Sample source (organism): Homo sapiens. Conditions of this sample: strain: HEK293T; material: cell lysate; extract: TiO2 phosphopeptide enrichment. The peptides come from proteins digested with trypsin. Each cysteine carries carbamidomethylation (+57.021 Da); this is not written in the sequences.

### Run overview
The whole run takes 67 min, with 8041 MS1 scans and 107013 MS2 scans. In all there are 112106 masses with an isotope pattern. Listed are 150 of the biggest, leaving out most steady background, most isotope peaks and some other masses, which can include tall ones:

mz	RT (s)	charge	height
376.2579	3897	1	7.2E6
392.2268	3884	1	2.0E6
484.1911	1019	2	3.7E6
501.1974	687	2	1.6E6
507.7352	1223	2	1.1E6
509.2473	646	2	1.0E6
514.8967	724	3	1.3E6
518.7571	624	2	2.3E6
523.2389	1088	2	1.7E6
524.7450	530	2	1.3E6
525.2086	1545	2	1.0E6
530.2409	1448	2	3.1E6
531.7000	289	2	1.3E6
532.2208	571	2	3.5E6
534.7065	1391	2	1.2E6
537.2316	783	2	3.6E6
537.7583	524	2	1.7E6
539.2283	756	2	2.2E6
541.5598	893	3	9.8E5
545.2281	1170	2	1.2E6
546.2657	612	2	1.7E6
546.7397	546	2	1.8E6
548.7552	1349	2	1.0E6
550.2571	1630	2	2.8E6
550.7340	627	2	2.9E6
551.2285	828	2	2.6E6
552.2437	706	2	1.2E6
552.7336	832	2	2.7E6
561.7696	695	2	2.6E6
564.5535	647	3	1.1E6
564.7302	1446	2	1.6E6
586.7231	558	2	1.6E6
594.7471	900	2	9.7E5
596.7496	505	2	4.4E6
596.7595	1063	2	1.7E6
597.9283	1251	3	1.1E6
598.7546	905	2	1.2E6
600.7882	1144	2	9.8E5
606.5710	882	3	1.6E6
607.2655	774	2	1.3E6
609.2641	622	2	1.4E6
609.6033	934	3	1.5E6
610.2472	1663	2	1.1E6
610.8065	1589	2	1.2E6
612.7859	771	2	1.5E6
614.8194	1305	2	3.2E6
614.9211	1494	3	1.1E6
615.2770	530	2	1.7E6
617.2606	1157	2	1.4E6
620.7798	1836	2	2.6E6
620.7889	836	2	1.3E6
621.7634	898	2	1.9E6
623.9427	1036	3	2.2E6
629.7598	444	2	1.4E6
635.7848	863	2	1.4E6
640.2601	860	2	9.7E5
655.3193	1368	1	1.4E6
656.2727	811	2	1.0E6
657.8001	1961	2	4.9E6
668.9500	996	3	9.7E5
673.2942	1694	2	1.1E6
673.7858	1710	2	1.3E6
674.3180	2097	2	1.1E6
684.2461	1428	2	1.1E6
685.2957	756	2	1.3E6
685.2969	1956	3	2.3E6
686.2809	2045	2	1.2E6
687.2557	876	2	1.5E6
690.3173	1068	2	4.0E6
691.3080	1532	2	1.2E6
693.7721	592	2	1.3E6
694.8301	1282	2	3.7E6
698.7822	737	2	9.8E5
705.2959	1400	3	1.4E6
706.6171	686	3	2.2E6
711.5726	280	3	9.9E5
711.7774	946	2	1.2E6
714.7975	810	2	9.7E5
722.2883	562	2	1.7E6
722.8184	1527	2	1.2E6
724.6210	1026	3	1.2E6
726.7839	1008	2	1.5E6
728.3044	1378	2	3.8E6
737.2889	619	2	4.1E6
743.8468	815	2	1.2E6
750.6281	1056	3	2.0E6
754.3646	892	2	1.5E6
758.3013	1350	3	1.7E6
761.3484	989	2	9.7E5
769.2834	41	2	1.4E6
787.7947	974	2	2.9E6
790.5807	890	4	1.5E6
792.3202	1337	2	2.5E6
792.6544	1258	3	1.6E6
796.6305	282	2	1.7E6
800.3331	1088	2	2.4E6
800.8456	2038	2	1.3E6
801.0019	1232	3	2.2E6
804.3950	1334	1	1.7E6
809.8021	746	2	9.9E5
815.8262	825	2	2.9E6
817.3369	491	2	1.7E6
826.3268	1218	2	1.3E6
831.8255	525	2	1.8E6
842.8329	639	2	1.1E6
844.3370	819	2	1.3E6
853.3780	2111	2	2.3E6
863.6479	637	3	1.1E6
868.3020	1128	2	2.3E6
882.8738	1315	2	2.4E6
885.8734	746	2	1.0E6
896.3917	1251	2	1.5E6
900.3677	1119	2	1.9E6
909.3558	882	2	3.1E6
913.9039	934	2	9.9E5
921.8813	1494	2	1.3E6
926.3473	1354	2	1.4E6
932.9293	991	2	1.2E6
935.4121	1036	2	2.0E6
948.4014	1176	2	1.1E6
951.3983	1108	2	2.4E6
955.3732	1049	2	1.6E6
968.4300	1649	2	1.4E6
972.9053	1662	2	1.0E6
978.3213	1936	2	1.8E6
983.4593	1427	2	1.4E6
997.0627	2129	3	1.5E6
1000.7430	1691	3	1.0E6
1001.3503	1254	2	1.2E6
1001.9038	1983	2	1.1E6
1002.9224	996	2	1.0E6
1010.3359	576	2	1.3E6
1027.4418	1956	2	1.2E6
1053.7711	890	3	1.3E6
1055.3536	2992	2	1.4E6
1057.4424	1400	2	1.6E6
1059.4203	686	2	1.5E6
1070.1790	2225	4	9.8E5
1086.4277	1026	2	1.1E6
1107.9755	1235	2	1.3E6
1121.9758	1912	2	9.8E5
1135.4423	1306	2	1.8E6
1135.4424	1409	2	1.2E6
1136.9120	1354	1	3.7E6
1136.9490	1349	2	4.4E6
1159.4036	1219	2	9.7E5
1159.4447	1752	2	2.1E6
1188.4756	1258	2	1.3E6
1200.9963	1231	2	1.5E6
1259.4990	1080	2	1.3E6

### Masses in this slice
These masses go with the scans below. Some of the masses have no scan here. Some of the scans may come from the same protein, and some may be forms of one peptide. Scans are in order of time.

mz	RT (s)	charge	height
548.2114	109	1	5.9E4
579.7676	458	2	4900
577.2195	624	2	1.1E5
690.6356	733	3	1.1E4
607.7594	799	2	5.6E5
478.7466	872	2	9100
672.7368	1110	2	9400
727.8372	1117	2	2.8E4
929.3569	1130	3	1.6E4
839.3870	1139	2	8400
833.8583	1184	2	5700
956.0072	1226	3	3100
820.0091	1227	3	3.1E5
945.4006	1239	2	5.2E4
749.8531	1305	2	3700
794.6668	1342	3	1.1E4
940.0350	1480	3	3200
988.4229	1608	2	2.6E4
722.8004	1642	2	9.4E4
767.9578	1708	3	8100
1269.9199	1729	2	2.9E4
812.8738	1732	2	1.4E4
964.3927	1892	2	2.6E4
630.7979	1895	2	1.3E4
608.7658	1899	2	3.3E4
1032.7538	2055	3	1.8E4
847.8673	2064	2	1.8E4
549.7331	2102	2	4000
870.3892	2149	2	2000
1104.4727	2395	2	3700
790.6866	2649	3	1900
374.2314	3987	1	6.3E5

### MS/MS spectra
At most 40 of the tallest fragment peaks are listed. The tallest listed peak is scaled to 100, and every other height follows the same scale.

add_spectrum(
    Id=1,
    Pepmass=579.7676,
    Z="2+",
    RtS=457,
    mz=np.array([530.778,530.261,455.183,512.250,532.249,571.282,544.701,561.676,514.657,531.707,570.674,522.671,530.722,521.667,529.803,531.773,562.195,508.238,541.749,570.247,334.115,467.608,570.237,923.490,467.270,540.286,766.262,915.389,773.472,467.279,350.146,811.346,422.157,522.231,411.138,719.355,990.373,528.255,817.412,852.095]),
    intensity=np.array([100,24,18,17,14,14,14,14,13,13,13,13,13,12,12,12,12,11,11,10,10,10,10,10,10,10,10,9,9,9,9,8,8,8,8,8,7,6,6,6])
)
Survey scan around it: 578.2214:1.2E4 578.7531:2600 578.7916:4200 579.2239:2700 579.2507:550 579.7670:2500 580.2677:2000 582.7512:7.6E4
Candidates, best first:
#1 SRS[+79.9663]TNTAVSR (55%)
#2 SRST[+79.9663]NTAVSR (15%)
#3 SRSTNT[+79.9663]AVSR (10%)
#4 SRSTNTAVS[+79.9663]R (10%)
#5 another sequence or form (10%)
The doubt is over which residue is modified.
Ion assignments, assuming the first: 411.138 = b3; 528.255 = b5-H3PO4; 530.778 = precursor-H3PO4++; 817.412 = y8-H3PO4; 915.389 = y8

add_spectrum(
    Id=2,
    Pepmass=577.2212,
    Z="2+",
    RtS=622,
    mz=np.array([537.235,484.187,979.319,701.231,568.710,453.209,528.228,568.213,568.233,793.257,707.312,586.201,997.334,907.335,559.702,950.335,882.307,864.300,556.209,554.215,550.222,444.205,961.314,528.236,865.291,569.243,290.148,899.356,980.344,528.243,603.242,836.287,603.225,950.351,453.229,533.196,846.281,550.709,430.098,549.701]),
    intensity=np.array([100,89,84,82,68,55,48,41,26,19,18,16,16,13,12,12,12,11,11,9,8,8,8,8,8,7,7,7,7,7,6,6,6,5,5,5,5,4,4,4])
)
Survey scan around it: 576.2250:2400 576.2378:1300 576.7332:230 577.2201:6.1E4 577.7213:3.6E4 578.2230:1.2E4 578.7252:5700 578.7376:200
Candidates, best first:
#1 GEY[+79.9663]RDYDR (99%)
Ion assignments: 290.148 = y2; 430.098 = b3; 453.209 = y3; 484.187 = y6++; 528.228 = precursor-H3PO4++; 550.222 = y4-H2O; 568.213 = precursor-H2O++; 568.233 = y4; 568.710 = precursor-NH3++; 586.201 = b4; 701.231 = b5; 707.312 = y5-NH3; 846.281 = b6-H2O; 864.300 = b6; 950.335 = y6-NH3; 961.314 = b7-H2O; 979.319 = b7

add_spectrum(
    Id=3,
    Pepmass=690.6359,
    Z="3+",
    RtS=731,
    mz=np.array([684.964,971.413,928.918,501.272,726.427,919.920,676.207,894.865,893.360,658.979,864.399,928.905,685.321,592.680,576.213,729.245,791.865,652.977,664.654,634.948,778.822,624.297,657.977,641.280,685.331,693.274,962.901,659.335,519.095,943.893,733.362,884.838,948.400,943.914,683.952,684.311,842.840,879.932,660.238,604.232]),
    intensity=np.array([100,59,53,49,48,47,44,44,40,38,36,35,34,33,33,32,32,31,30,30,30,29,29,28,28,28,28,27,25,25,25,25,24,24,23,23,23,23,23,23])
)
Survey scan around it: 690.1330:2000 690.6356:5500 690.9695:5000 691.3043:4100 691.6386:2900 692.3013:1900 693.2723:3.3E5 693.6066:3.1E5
Candidates, best first:
#1 KGVTECY[+79.9663]ECHPKPTQR (90%)
Ion assignments: 501.272 = y4; 657.977 = precursor-H3PO4+++; 684.964 = precursor-NH3+++; 726.427 = y6; 842.840 = y12++; 884.838 = y13-NH3++; 893.360 = y13++; 948.400 = b15++; 962.901 = y15-NH3++; 971.413 = y15++

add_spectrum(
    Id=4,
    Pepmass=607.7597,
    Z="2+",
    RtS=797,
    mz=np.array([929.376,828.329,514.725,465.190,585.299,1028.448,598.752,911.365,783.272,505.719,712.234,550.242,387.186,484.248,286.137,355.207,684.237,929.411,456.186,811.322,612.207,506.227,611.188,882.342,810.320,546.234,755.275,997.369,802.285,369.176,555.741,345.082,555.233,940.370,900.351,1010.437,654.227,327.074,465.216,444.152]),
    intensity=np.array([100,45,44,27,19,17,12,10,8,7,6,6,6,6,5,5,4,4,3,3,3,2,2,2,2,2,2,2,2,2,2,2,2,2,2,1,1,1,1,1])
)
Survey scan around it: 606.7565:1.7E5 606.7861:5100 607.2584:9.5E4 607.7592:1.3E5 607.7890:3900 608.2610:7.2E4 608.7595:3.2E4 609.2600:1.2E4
Candidates, best first:
#1 DAVTY[+79.9663]TEHAK (99%)
Ion assignments: 286.137 = b3; 327.074 = internal-TY[+79.9663]-H2O; 345.082 = internal-TY[+79.9663]; 355.207 = y3; 369.176 = b4-H2O; 387.186 = b4; 444.152 = internal-VTY[+79.9663]; 456.186 = y7-H2O++; 465.190 = y7++; 484.248 = y4; 505.719 = y8-H2O++; 514.725 = y8++; 550.242 = y9++; 585.299 = y5; 598.752 = precursor-H2O++; 611.188 = internal-Y[+79.9663]TEH; 612.207 = b5-H2O; 810.320 = y6-H2O; 828.329 = y6; 911.365 = y7-H2O; 929.376 = y7; 997.369 = b8; 1010.437 = y8-H2O; 1028.448 = y8

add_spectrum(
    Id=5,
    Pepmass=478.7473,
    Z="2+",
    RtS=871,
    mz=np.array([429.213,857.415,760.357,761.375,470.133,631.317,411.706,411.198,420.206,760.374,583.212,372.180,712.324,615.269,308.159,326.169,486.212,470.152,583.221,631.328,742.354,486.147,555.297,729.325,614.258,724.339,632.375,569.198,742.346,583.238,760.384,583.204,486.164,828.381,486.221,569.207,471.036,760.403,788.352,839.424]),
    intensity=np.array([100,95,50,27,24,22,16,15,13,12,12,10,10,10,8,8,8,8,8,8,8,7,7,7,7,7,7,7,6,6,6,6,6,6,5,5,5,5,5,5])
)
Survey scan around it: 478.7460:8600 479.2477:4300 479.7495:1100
Candidates, best first:
#1 VPEY[+79.9663]IKK (98%)
Ion assignments: 308.159 = b3-H2O; 326.169 = b3; 420.206 = y6-H2O++; 429.213 = y6++; 470.133 = internal-PEY[+79.9663]; 486.164 = internal-EY[+79.9663]I; 569.198 = b4; 583.212 = internal-PEY[+79.9663]I; 614.258 = internal-EY[+79.9663]IK; 631.317 = y4; 742.354 = y5-H2O; 760.357 = y5; 857.415 = y6

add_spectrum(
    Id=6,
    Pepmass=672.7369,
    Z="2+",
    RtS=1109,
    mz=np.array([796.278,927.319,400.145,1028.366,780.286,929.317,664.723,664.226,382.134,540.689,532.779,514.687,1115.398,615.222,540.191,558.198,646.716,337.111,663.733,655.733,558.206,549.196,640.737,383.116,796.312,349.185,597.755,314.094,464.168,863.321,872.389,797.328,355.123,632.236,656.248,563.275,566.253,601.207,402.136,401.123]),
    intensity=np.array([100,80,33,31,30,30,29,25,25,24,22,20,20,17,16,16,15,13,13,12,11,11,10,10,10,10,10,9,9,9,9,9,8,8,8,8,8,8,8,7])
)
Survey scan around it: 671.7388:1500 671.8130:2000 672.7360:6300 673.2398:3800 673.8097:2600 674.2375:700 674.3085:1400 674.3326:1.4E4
Candidates, best first:
#1 DNSTMGY[+79.9663]M[+15.9949]MAK (70%)
#2 DNSTMGY[+79.9663]MM[+15.9949]AK (25%)
The doubt is over which residue is modified.
Ion assignments, assuming the first: 349.185 = y3; 400.145 = b4-H2O; 401.123 = b4-NH3; 464.168 = y7++; 514.687 = y8++; 549.196 = b5; 558.198 = y9++; 615.222 = y10++; 640.737 = precursor-CH4SO++; 663.733 = precursor-H2O++; 664.226 = precursor-NH3++; 664.723 = precursor-NH3++ M+1; 796.278 = y6; 863.321 = y7-CH4SO; 927.319 = y7; 1028.366 = y8; 1115.398 = y9

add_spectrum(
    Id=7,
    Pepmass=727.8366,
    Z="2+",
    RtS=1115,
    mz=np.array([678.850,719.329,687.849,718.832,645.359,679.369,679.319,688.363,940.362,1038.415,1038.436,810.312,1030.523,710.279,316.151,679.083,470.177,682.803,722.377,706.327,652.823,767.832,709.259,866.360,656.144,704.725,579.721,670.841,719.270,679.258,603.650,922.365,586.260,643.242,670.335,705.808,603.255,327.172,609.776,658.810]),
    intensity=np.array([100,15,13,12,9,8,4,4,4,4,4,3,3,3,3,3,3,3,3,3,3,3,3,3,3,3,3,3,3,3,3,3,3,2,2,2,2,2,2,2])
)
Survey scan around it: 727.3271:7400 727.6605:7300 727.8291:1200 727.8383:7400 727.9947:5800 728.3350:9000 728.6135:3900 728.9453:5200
Candidates, best first:
#1 TRS[+79.9663]QEQEVLER (65%)
#2 T[+79.9663]RSQEQEVLER (20%)
The doubt is over which residue is modified.
Ion assignments, assuming the first: 327.172 = b3-H3PO4; 470.177 = b7++; 645.359 = y5; 678.850 = precursor-H3PO4++; 718.832 = precursor-H2O++; 719.329 = precursor-NH3++; 810.312 = b6; 1030.523 = y8; 1038.415 = b8

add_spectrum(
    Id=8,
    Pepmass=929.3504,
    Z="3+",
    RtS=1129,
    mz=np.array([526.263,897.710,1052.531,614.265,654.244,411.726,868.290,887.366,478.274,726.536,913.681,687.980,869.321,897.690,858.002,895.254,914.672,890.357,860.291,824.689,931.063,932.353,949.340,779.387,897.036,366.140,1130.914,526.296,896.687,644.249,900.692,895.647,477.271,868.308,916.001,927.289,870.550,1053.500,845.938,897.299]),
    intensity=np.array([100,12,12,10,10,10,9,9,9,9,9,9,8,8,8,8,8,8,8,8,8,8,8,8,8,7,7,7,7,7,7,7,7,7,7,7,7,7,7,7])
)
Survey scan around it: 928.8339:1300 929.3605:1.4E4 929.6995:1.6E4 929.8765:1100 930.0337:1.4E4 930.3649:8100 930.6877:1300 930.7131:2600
Candidates, best first:
#1 SSDVHSSGSSDAHMDASGPSDS[+79.9663]DMPSR (15%)
#2 SSDVHSSGSSDAHMDASGPS[+79.9663]DSDMPSR (15%)
#3 SSDVHSSGSSDAHMDAS[+79.9663]GPSDSDMPSR (10%)
#4 SSDVHSSGSSDAHMDASGPSDSDMPS[+79.9663]R (10%)
#5 another sequence or form (50%)
The doubt is over which residue is modified.
Ion assignments, assuming the first: 896.687 = precursor-H3PO4+++; 1130.914 = y22++

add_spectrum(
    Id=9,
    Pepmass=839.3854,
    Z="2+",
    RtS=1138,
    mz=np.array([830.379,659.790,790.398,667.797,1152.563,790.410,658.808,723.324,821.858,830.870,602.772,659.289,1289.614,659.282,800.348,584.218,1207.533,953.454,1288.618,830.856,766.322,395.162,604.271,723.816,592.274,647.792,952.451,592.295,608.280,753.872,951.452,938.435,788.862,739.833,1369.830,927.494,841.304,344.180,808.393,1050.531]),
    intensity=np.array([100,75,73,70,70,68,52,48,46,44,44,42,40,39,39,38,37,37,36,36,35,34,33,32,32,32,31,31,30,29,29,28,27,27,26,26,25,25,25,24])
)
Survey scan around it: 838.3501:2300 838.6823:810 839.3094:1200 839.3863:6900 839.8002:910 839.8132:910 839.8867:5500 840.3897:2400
Candidates, best first:
#1 TLEQHDNIVTHY[+79.9663]K (85%)
#2 TLEQHDNIVT[+79.9663]HYK (15%)
The doubt is over which residue is modified.
Ion assignments, assuming the first: 344.180 = b3; 592.274 = b5-NH3; 659.282 = y10-NH3++; 667.797 = y10++; 723.324 = y11-H2O++; 723.816 = y11-NH3++; 766.322 = b12++; 788.862 = y12++; 790.398 = precursor-H3PO4++; 830.379 = precursor-H2O++; 830.870 = precursor-NH3++; 951.452 = b8; 952.451 = b8 M+1; 953.454 = b8 M+2; 1050.531 = b9; 1288.618 = b11; 1289.614 = b11 M+1

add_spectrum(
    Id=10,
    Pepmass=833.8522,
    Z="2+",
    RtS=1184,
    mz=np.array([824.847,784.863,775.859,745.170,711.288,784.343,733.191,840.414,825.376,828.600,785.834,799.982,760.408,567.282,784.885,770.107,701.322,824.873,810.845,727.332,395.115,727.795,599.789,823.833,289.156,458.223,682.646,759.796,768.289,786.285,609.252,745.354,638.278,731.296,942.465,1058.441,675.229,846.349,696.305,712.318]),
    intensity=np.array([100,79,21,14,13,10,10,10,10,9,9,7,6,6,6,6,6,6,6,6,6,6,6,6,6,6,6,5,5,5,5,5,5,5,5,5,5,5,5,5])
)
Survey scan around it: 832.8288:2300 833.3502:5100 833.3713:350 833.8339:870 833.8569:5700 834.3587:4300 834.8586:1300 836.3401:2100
Candidates, best first:
#1 EDSNS[+79.9663]LTLNHEAEK (25%)
#2 EDS[+79.9663]NSLTLNHEAEK (20%)
#3 EDSNSLT[+79.9663]LNHEAEK (15%)
#4 another sequence or form (40%)
The doubt is over which residue is modified.
Ion assignments, assuming the first: 458.223 = y4-H2O; 727.332 = y6; 784.863 = precursor-H3PO4++; 824.847 = precursor-H2O++; 840.414 = y7

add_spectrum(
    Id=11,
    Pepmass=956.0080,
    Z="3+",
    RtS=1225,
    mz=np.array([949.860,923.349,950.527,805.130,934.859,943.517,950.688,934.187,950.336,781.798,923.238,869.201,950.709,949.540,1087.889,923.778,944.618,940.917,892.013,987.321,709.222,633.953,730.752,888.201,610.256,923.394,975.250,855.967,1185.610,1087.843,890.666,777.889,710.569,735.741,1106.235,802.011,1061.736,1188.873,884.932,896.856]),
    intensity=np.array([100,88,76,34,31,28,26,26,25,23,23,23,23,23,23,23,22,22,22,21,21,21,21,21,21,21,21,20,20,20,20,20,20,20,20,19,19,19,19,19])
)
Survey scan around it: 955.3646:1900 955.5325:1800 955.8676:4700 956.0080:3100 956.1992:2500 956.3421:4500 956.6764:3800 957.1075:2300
Candidates, best first: no confident match

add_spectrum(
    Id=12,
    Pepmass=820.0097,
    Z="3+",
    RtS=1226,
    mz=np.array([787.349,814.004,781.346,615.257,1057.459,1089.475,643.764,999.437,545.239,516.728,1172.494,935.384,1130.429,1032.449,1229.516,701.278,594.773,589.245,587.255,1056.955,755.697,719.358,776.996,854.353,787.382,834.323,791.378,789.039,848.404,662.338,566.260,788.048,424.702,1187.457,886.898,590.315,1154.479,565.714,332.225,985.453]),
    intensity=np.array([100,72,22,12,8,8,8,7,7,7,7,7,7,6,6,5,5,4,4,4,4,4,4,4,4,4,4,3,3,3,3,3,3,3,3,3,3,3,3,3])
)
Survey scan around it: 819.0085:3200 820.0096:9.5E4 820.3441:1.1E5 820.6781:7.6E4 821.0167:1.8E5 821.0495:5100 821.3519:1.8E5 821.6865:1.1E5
Candidates, best first:
#1 GGEASRVDGAS[+79.9663]VGEEEEEGKEEK (30%)
#2 GGEAS[+79.9663]RVDGASVGEEEEEGKEEK (25%)
#3 another sequence or form (45%)
The doubt is over which residue is modified.
Ion assignments, assuming the first: 424.702 = y7++; 545.239 = y9-NH3++; 590.315 = y5; 719.358 = y6; 787.349 = precursor-H3PO4+++; 814.004 = precursor-H2O+++; 848.404 = y7; 1172.494 = y21++; 1229.516 = precursor++

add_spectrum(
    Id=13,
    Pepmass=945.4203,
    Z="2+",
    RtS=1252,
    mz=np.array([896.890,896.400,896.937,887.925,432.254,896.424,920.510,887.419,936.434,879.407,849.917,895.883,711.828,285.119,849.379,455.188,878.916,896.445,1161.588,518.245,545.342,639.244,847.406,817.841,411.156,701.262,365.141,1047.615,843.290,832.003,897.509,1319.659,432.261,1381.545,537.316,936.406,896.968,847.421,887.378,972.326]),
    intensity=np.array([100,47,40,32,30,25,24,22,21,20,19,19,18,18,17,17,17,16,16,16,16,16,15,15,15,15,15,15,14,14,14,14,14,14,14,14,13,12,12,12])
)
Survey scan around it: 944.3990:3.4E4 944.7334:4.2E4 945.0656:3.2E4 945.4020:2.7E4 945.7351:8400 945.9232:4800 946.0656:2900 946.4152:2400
Candidates, best first:
#1 S[+79.9663]SQTSGTNEQSSAIVSAR (35%)
#2 SSQTS[+79.9663]GTNEQSSAIVSAR (30%)
#3 SS[+79.9663]QTSGTNEQSSAIVSAR (15%)
#4 SSQT[+79.9663]SGTNEQSSAIVSAR (10%)
The doubt is over which residue is modified.
Ion assignments, assuming the first: 285.119 = b3-H3PO4; 432.254 = y4; 545.342 = y5; 843.290 = b8; 896.424 = precursor-H3PO4++; 936.406 = precursor-H2O++; 972.326 = b9; 1161.588 = y11; 1319.659 = y13

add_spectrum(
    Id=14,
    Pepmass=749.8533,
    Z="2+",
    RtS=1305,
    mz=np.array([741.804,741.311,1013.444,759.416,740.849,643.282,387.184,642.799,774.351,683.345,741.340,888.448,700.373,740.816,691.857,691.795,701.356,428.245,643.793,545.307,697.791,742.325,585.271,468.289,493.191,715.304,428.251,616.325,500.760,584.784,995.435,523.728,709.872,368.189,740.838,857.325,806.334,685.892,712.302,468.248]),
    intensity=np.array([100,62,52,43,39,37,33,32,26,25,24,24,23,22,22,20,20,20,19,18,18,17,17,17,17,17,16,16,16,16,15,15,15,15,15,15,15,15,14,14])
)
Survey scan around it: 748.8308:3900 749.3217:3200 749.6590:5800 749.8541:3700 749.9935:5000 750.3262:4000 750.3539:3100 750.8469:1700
Candidates, best first:
#1 TLN[+0.9840]GVSS[+79.9663]PPHPSPK (55%)
#2 another sequence or form (45%)
Ion assignments: 387.184 = b4; 428.251 = y4; 468.248 = b5-H2O; 585.271 = y11++; 740.849 = precursor-H2O++; 741.340 = precursor-NH3++; 759.416 = y7; 995.435 = y9-H2O; 1013.444 = y9

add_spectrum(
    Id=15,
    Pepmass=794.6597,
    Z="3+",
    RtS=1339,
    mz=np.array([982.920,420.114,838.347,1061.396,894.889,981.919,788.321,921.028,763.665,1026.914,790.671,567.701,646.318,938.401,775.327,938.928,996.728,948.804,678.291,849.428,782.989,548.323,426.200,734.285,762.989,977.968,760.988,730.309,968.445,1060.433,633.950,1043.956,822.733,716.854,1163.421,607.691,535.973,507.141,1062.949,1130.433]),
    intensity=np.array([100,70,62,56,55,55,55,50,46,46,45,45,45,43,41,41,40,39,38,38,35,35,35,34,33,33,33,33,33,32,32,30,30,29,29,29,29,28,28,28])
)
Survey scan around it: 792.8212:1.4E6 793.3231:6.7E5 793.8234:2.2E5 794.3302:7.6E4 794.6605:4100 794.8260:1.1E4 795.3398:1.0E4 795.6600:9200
Candidates, best first:
#1 GSDCSSLSESESTKGS[+79.9663]ADCLPK (40%)
#2 GSDCSSLSESES[+79.9663]TKGSADCLPK (5%)
#3 GSDCSSLSES[+79.9663]ESTKGSADCLPK (5%)
#4 another sequence or form (50%)
The doubt is over which residue is modified.
Ion assignments, assuming the first: 420.114 = b4; 730.309 = y13++; 838.347 = y15++; 894.889 = y16++; 938.401 = y17++; 981.919 = y18++; 1061.396 = b20-NH3++

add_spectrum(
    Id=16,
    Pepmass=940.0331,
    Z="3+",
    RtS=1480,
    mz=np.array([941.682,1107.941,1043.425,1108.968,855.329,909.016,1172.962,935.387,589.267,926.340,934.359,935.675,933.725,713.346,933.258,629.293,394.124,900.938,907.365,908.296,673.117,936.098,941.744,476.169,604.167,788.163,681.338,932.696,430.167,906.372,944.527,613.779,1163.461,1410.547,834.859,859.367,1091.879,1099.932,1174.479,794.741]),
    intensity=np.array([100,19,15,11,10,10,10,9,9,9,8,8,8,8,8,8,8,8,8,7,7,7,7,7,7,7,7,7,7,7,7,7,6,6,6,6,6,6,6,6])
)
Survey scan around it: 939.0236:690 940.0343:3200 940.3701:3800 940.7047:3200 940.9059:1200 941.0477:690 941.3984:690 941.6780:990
Candidates, best first:
#1 DEETEESEY[+79.9663]DSEHENSEPVTNIR (35%)
#2 DEETEESEYDSEHENS[+79.9663]EPVTNIR (20%)
#3 another sequence or form (45%)
The doubt is over which residue is modified.
Ion assignments, assuming the first: 907.365 = precursor-H3PO4+++; 934.359 = precursor-NH3+++; 935.387 = y15++; 1043.425 = y17++; 1107.941 = y18++; 1163.461 = y19-H2O++

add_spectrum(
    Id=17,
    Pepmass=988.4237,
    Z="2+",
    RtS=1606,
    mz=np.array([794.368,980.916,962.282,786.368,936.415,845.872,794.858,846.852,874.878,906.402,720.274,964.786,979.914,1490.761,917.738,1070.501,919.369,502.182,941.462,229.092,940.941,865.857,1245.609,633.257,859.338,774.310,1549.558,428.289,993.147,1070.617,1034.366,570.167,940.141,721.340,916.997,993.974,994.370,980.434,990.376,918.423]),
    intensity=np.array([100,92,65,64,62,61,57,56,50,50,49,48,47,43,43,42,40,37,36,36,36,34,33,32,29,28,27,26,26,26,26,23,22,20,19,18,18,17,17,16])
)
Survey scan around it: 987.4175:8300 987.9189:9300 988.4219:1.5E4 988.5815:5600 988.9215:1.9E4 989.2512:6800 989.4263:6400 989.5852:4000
Candidates, best first:
#1 NNCPFSADENY[+79.9663]RPLAK (90%)
Ion assignments: 229.092 = b2; 428.289 = y4; 633.257 = b5; 720.274 = b6; 794.368 = y13++; 865.857 = y14-NH3++; 941.462 = y7; 979.914 = precursor-NH3++; 1070.501 = y8

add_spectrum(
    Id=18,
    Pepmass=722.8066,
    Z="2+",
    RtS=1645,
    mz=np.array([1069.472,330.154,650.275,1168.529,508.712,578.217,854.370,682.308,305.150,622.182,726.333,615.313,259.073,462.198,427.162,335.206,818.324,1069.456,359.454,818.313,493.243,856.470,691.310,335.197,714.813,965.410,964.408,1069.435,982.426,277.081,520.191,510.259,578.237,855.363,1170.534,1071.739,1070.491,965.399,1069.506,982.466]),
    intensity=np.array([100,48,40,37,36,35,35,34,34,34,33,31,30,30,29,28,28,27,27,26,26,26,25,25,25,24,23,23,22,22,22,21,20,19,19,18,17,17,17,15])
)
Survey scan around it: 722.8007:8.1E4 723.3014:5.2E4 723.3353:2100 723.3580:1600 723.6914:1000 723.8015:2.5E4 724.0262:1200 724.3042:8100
Candidates, best first:
#1 EM[+15.9949]VSQYLY[+79.9663]TSK (99%)
Ion assignments: 259.073 = b2-H2O; 277.081 = b2; 335.197 = y3; 462.198 = internal-M[+15.9949]VSQ; 578.217 = y4; 691.310 = y5; 854.370 = y6; 964.408 = y7-H2O; 965.399 = y7-NH3; 965.410 = y7-H2O M+1; 982.426 = y7; 1069.456 = y8; 1168.529 = y9

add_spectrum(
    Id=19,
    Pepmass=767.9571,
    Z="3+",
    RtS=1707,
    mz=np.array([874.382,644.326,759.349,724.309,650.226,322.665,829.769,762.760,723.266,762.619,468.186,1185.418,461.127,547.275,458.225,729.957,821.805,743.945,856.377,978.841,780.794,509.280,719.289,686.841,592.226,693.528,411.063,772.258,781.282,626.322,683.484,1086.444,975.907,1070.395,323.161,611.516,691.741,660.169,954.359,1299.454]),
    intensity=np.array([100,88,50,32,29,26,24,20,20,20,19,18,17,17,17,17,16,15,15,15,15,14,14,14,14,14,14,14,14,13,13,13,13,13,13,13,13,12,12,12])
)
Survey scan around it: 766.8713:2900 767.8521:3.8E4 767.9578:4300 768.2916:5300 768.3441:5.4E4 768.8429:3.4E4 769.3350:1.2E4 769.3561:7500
Candidates, best first:
#1 KWS[+79.9663]LEDDDDDEDDPAEAEK (90%)
Ion assignments: 322.665 = y6++; 458.225 = y4-H2O; 547.275 = y5; 626.322 = b5-H3PO4; 644.326 = y6; 650.226 = b10++; 723.266 = b12-H3PO4++; 724.309 = b5; 759.349 = y7; 772.258 = b12++; 780.794 = b13-H3PO4++; 781.282 = y14-NH3++; 829.769 = b13++; 856.377 = b7-H3PO4; 874.382 = y8; 954.359 = b7; 1086.444 = b9-H3PO4; 1299.454 = b10

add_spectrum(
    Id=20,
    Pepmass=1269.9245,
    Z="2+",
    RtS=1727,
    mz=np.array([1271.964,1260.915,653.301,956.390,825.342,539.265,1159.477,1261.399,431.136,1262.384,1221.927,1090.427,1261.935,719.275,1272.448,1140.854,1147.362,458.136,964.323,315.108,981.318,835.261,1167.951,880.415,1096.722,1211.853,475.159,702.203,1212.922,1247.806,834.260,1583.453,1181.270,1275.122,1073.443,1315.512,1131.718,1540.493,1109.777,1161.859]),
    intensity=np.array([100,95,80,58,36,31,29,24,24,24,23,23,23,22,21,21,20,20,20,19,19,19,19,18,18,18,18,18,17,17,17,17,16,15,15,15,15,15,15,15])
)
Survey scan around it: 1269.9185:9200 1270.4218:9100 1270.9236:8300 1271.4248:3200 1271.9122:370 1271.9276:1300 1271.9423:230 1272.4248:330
Candidates, best first:
#1 GGMNDDEDFY[+79.9663]DEDMGDGGGGSYR (90%)
Ion assignments: 458.136 = b5-NH3; 475.159 = b5; 539.265 = y5; 653.301 = y7; 702.203 = b7-NH3; 825.342 = y9; 834.260 = b8; 956.390 = y10; 981.318 = b9; 1147.362 = y20++; 1212.922 = y21++; 1260.915 = precursor-H2O++; 1261.399 = precursor-NH3++; 1540.493 = y14-H2O; 1583.453 = b13

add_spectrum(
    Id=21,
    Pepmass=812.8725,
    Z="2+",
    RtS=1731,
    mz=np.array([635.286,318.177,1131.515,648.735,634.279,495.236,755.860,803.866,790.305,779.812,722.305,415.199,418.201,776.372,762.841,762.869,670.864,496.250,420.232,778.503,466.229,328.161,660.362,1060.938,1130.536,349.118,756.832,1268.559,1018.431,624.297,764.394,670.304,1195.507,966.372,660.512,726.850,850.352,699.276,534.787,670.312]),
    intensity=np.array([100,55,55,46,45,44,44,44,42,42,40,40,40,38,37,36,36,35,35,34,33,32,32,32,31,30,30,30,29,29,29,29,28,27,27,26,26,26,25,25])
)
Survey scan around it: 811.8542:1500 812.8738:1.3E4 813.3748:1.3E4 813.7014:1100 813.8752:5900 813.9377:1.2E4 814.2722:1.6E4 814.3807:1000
Candidates, best first:
#1 GDIAHIY[+79.9663]DIQTGNK (99%)
Ion assignments: 318.177 = y3; 660.362 = y6; 670.304 = y11++; 726.850 = y12++; 803.866 = precursor-H2O++; 850.352 = b7; 1018.431 = y8; 1131.515 = y9; 1268.559 = y10

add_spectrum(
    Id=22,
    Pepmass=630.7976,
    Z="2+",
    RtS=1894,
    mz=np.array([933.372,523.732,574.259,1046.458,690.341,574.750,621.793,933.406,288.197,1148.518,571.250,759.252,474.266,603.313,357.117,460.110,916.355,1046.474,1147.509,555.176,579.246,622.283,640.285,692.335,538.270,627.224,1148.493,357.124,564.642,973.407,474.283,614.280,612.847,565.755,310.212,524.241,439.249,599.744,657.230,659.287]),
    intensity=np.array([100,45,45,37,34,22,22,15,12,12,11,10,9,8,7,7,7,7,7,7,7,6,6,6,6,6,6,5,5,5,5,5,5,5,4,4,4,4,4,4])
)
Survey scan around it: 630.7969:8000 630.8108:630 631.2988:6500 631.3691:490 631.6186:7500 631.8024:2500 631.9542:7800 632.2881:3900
Candidates, best first:
#1 LTIY[+79.9663]SEADLR (99%)
Ion assignments: 310.212 = b3-H2O; 357.124 = internal-IY[+79.9663]; 460.110 = internal-Y[+79.9663]SE; 474.266 = y4; 523.732 = y8++; 571.250 = b4; 574.259 = y9++; 603.313 = y5; 621.793 = precursor-H2O++; 622.283 = precursor-NH3++; 640.285 = b5-H2O; 690.341 = y6; 916.355 = y7-NH3; 933.372 = y7; 973.407 = b8; 1046.458 = y8; 1147.509 = y9

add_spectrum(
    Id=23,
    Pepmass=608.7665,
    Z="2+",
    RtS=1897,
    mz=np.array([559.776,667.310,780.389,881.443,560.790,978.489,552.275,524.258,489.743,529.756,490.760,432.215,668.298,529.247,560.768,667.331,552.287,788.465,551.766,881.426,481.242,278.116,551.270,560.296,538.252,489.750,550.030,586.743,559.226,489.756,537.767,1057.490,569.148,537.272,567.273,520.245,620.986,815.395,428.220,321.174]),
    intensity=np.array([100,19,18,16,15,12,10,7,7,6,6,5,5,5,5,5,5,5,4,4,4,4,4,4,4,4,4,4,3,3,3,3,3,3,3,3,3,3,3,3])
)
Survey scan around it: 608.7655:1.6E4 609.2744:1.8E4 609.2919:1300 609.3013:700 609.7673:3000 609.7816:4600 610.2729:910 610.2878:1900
Candidates, best first:
#1 AS[+79.9663]PTLDFTER (99%)
Ion assignments: 432.215 = y7-H2O++; 481.242 = y8-NH3++; 489.750 = y8++; 524.258 = y9-H3PO4++; 552.275 = y4; 559.776 = precursor-H3PO4++; 567.273 = b6-H3PO4; 667.310 = y5; 780.389 = y6; 815.395 = b8-H3PO4; 881.443 = y7; 978.489 = y8

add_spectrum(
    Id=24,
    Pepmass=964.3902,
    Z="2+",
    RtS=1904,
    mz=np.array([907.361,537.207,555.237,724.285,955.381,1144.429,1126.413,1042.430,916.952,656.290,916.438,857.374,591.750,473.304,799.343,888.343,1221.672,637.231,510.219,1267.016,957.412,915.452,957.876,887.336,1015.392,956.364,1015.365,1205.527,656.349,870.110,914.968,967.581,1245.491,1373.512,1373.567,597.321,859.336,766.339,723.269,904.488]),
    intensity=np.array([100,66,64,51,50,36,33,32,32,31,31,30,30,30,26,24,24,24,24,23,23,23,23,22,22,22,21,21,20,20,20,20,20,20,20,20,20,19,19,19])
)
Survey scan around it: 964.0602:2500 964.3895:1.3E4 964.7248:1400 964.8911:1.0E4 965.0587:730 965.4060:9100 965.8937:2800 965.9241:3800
Candidates, best first:
#1 NPDDITQEEYGEFY[+79.9663]K (99%)
Ion assignments: 537.207 = y3; 555.237 = b5; 656.290 = b6; 723.269 = y5; 766.339 = b7-H2O; 907.361 = y14++; 955.381 = precursor-H2O++; 1015.392 = y7; 1042.430 = b9; 1126.413 = y8-H2O; 1144.429 = y8; 1245.491 = b11-NH3; 1373.512 = y10; 1373.567 = b12-H2O

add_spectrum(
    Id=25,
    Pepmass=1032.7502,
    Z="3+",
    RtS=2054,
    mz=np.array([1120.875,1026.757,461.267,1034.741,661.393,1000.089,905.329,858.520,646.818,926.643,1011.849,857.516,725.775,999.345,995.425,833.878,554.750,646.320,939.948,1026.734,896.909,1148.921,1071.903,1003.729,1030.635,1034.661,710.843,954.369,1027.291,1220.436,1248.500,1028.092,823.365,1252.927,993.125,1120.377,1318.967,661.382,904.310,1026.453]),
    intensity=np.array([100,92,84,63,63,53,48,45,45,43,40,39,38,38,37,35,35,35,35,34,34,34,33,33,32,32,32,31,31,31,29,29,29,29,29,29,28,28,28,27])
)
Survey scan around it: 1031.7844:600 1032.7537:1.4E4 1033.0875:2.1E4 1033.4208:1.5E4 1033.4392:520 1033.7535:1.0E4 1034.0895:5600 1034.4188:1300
Candidates, best first:
#1 NVRS[+79.9663]DIS[+79.9663]DQEEDEESEGCPVSINLSK (20%)
#2 NVRSDIS[+79.9663]DQEEDEES[+79.9663]EGCPVSINLSK (20%)
#3 NVRS[+79.9663]DISDQEEDEES[+79.9663]EGCPVSINLSK (15%)
#4 another sequence or form (45%)
The doubt is over which residue is modified.
Ion assignments, assuming the first: 461.267 = y4; 661.393 = y6; 725.775 = b12-H3PO4++; 823.365 = y15-H2O++; 857.516 = y8; 896.909 = y16++; 1000.089 = precursor-H3PO4+++; 1011.849 = b16++; 1026.757 = precursor-H2O+++; 1120.377 = b18++

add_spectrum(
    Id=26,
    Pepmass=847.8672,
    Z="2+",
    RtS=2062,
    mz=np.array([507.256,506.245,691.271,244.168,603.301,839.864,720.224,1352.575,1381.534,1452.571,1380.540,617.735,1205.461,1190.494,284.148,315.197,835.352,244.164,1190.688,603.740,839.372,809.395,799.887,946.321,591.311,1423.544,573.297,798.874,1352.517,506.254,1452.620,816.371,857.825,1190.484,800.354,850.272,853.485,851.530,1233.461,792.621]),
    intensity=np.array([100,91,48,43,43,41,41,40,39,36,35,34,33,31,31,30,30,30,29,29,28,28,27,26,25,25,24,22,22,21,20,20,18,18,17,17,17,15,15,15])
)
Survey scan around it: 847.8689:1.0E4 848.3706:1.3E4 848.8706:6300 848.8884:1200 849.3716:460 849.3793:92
Candidates, best first:
#1 RWYPEEY[+79.9663]EFAPK (99%)
Ion assignments: 244.164 = y2; 315.197 = y3; 506.254 = b3; 573.297 = y5-H2O; 591.311 = y5; 603.301 = b4; 798.874 = precursor-H3PO4++; 1205.461 = a8; 1233.461 = b8; 1352.517 = y10; 1380.540 = b9; 1381.534 = b9 M+1

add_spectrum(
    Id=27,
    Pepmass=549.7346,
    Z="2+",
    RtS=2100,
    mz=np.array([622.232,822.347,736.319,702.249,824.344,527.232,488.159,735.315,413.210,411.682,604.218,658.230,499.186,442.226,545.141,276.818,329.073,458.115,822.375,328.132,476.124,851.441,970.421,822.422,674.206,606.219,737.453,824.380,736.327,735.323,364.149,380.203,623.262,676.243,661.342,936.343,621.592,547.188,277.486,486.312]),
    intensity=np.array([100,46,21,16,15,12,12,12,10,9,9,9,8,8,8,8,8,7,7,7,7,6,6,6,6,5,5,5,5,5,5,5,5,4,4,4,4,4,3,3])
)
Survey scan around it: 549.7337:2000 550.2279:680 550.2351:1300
Candidates, best first:
#1 EFSIY[+79.9663]MTK (90%)
Ion assignments: 364.149 = b3; 411.682 = y6++; 458.115 = internal-Y[+79.9663]MT-H2O; 476.124 = internal-Y[+79.9663]MT; 488.159 = internal-IY[+79.9663]M; 604.218 = y4-H2O; 622.232 = y4; 702.249 = b5-H2O; 735.315 = y5; 822.347 = y6

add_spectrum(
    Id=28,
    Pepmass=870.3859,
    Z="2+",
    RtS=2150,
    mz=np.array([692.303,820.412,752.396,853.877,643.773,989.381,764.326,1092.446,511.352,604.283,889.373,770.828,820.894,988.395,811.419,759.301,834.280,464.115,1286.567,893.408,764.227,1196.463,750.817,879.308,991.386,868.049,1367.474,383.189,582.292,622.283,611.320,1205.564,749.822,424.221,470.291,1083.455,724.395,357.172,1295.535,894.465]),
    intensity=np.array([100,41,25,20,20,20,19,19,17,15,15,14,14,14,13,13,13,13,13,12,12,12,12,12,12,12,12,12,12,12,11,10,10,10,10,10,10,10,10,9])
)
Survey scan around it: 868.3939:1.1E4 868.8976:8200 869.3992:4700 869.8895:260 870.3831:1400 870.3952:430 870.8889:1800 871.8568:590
Candidates, best first:
#1 AGIDPNAITY[+79.9663]GYYNK (60%)
#2 AGIDPNAITYGY[+79.9663]YNK (25%)
#3 another sequence or form (15%)
The doubt is over which residue is modified.
Ion assignments, assuming the first: 357.172 = b4; 424.221 = y3; 622.283 = b7-NH3; 643.773 = y10++; 692.303 = y11++; 749.822 = y12++; 752.396 = b8; 988.395 = y7; 1083.455 = y8-H2O; 1286.567 = y10

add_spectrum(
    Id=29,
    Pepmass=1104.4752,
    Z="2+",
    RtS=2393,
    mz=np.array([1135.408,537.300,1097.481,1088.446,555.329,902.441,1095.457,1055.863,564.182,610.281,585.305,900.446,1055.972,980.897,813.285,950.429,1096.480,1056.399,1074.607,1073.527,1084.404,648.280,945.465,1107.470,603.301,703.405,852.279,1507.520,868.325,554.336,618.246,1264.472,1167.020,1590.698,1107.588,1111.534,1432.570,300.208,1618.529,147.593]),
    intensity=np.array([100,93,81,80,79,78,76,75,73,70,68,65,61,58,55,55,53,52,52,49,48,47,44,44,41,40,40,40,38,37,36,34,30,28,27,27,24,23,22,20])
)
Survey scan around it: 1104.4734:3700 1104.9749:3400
Candidates, best first:
#1 VQLNVFDEQGEEDSY[+79.9663]DLK (85%)
#2 VQLNVFDEQGEEDS[+79.9663]YDLK (5%)
The doubt is over which residue is modified.
Ion assignments, assuming the first: 537.300 = b5-NH3; 554.336 = b5; 618.246 = y4; 868.325 = y14-H2O++; 945.465 = b8; 1073.527 = b9; 1095.457 = precursor-H2O++; 1135.408 = y9; 1507.520 = y12; 1590.698 = b14

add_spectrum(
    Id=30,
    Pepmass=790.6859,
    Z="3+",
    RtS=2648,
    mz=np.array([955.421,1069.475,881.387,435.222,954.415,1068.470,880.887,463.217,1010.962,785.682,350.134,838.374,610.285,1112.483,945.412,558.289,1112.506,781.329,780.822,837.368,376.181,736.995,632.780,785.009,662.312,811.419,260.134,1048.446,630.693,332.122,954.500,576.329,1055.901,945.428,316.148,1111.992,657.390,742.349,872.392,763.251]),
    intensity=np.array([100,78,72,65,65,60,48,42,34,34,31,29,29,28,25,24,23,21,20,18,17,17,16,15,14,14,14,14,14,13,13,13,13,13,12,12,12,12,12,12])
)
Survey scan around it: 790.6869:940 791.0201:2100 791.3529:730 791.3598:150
Candidates, best first:
#1 FSDLFSLAEEY[+79.9663]EDSSTKPPK (90%)
Ion assignments: 316.148 = internal-SDL; 332.122 = b3-H2O; 350.134 = b3; 435.222 = a4; 463.217 = b4; 610.285 = b5; 657.390 = y6; 780.822 = y13++; 781.329 = y13++ M+1; 785.009 = precursor-NH3+++; 837.368 = y14++; 880.887 = y15++; 881.387 = y15++ M+1; 945.412 = y16-H2O++; 954.415 = y16++; 1010.962 = y17++; 1068.470 = y18++; 1111.992 = y19++

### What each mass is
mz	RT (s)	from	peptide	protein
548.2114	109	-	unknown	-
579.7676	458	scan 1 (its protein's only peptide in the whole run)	SRS[+79.9663]TNTAVSR (site uncertain)	ARGLU1 (rests on one peptide)
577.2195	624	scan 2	GEY[+79.9663]RDYDR	SRRT
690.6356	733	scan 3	KGVTECY[+79.9663]ECHPKPTQR	UBA2
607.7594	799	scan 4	DAVTY[+79.9663]TEHAK	H4C1
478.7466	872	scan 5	VPEY[+79.9663]IKK	PHF10
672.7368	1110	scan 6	DNSTMGY[+79.9663]M[+15.9949]MAK (site uncertain)	HSP90AB1 (or a close relative)
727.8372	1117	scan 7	TRS[+79.9663]QEQEVLER (site uncertain)	ACIN1
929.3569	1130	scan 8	SSDVHSSGSSDAHMDASGPSDS[+79.9663]DMPSR (only a guess)	U2SURP, if the peptide is right
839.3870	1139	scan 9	TLEQHDNIVTHY[+79.9663]K (site uncertain)	USO1
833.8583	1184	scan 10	EDSNS[+79.9663]LTLNHEAEK (only a guess)	RABEPK, if the peptide is right
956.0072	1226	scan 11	unknown	-
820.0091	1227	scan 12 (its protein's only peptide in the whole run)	GGEASRVDGAS[+79.9663]VGEEEEEGKEEK (only a guess)	GAS2L2, if the peptide is right (rests on one peptide)
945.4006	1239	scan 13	S[+79.9663]SQTSGTNEQSSAIVSAR (site uncertain)	USO1
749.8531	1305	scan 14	TLN[+0.9840]GVSS[+79.9663]PPHPSPK (uncertain)	PPP1R12C, if the peptide is right
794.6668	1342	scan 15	GSDCSSLSESESTKGS[+79.9663]ADCLPK (only a guess)	DENND4A, if the peptide is right
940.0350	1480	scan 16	DEETEESEY[+79.9663]DSEHENSEPVTNIR (only a guess)	PCM1, if the peptide is right
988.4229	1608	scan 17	NNCPFSADENY[+79.9663]RPLAK	PCM1
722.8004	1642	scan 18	EM[+15.9949]VSQYLY[+79.9663]TSK	DIAPH1
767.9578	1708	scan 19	KWS[+79.9663]LEDDDDDEDDPAEAEK	DDX46
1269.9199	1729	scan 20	GGMNDDEDFY[+79.9663]DEDMGDGGGGSYR	ZC3H4
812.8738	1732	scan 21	GDIAHIY[+79.9663]DIQTGNK	DCAF1
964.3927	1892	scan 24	NPDDITQEEYGEFY[+79.9663]K	HSP90AB1
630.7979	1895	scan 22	LTIY[+79.9663]SEADLR	PCM1
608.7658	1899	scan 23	AS[+79.9663]PTLDFTER	SYNJ1
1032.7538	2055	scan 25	NVRS[+79.9663]DIS[+79.9663]DQEEDEESEGCPVSINLSK (only a guess)	PCM1, if the peptide is right
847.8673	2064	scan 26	RWYPEEY[+79.9663]EFAPK	REXO2
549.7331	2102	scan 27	EFSIY[+79.9663]MTK	GOT2
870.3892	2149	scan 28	AGIDPNAITY[+79.9663]GYYNK (site uncertain)	DENND4A
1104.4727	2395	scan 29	VQLNVFDEQGEEDSY[+79.9663]DLK (site uncertain)	DIAPH1
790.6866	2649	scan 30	FSDLFSLAEEY[+79.9663]EDSSTKPPK	INTS3
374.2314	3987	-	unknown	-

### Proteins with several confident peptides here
- Scans 6 and 24: 2 peptides of Heat shock protein HSP 90-beta (HSP90AB1, P08238). These scans cover residues 292-306 and 613-623 of its 724 residues. 1 of the peptides could also come from a close relative.
- Scans 9 and 13: 2 peptides of General vesicular transport factor p115 (USO1, O60763). These scans cover residues 644-656 and 765-782 of its 962 residues.
- Scans 17 and 22: 2 peptides of Pericentriolar material 1 protein (PCM1, Q15154). These scans cover residues 955-970 and 1973-1982 of its 2024 residues. Scans 16 and 25 may belong here too.
- Scans 18 and 29: 2 peptides of Protein diaphanous homolog 1 (DIAPH1, O60610). These scans cover residues 123-133 and 360-377 of its 1272 residues.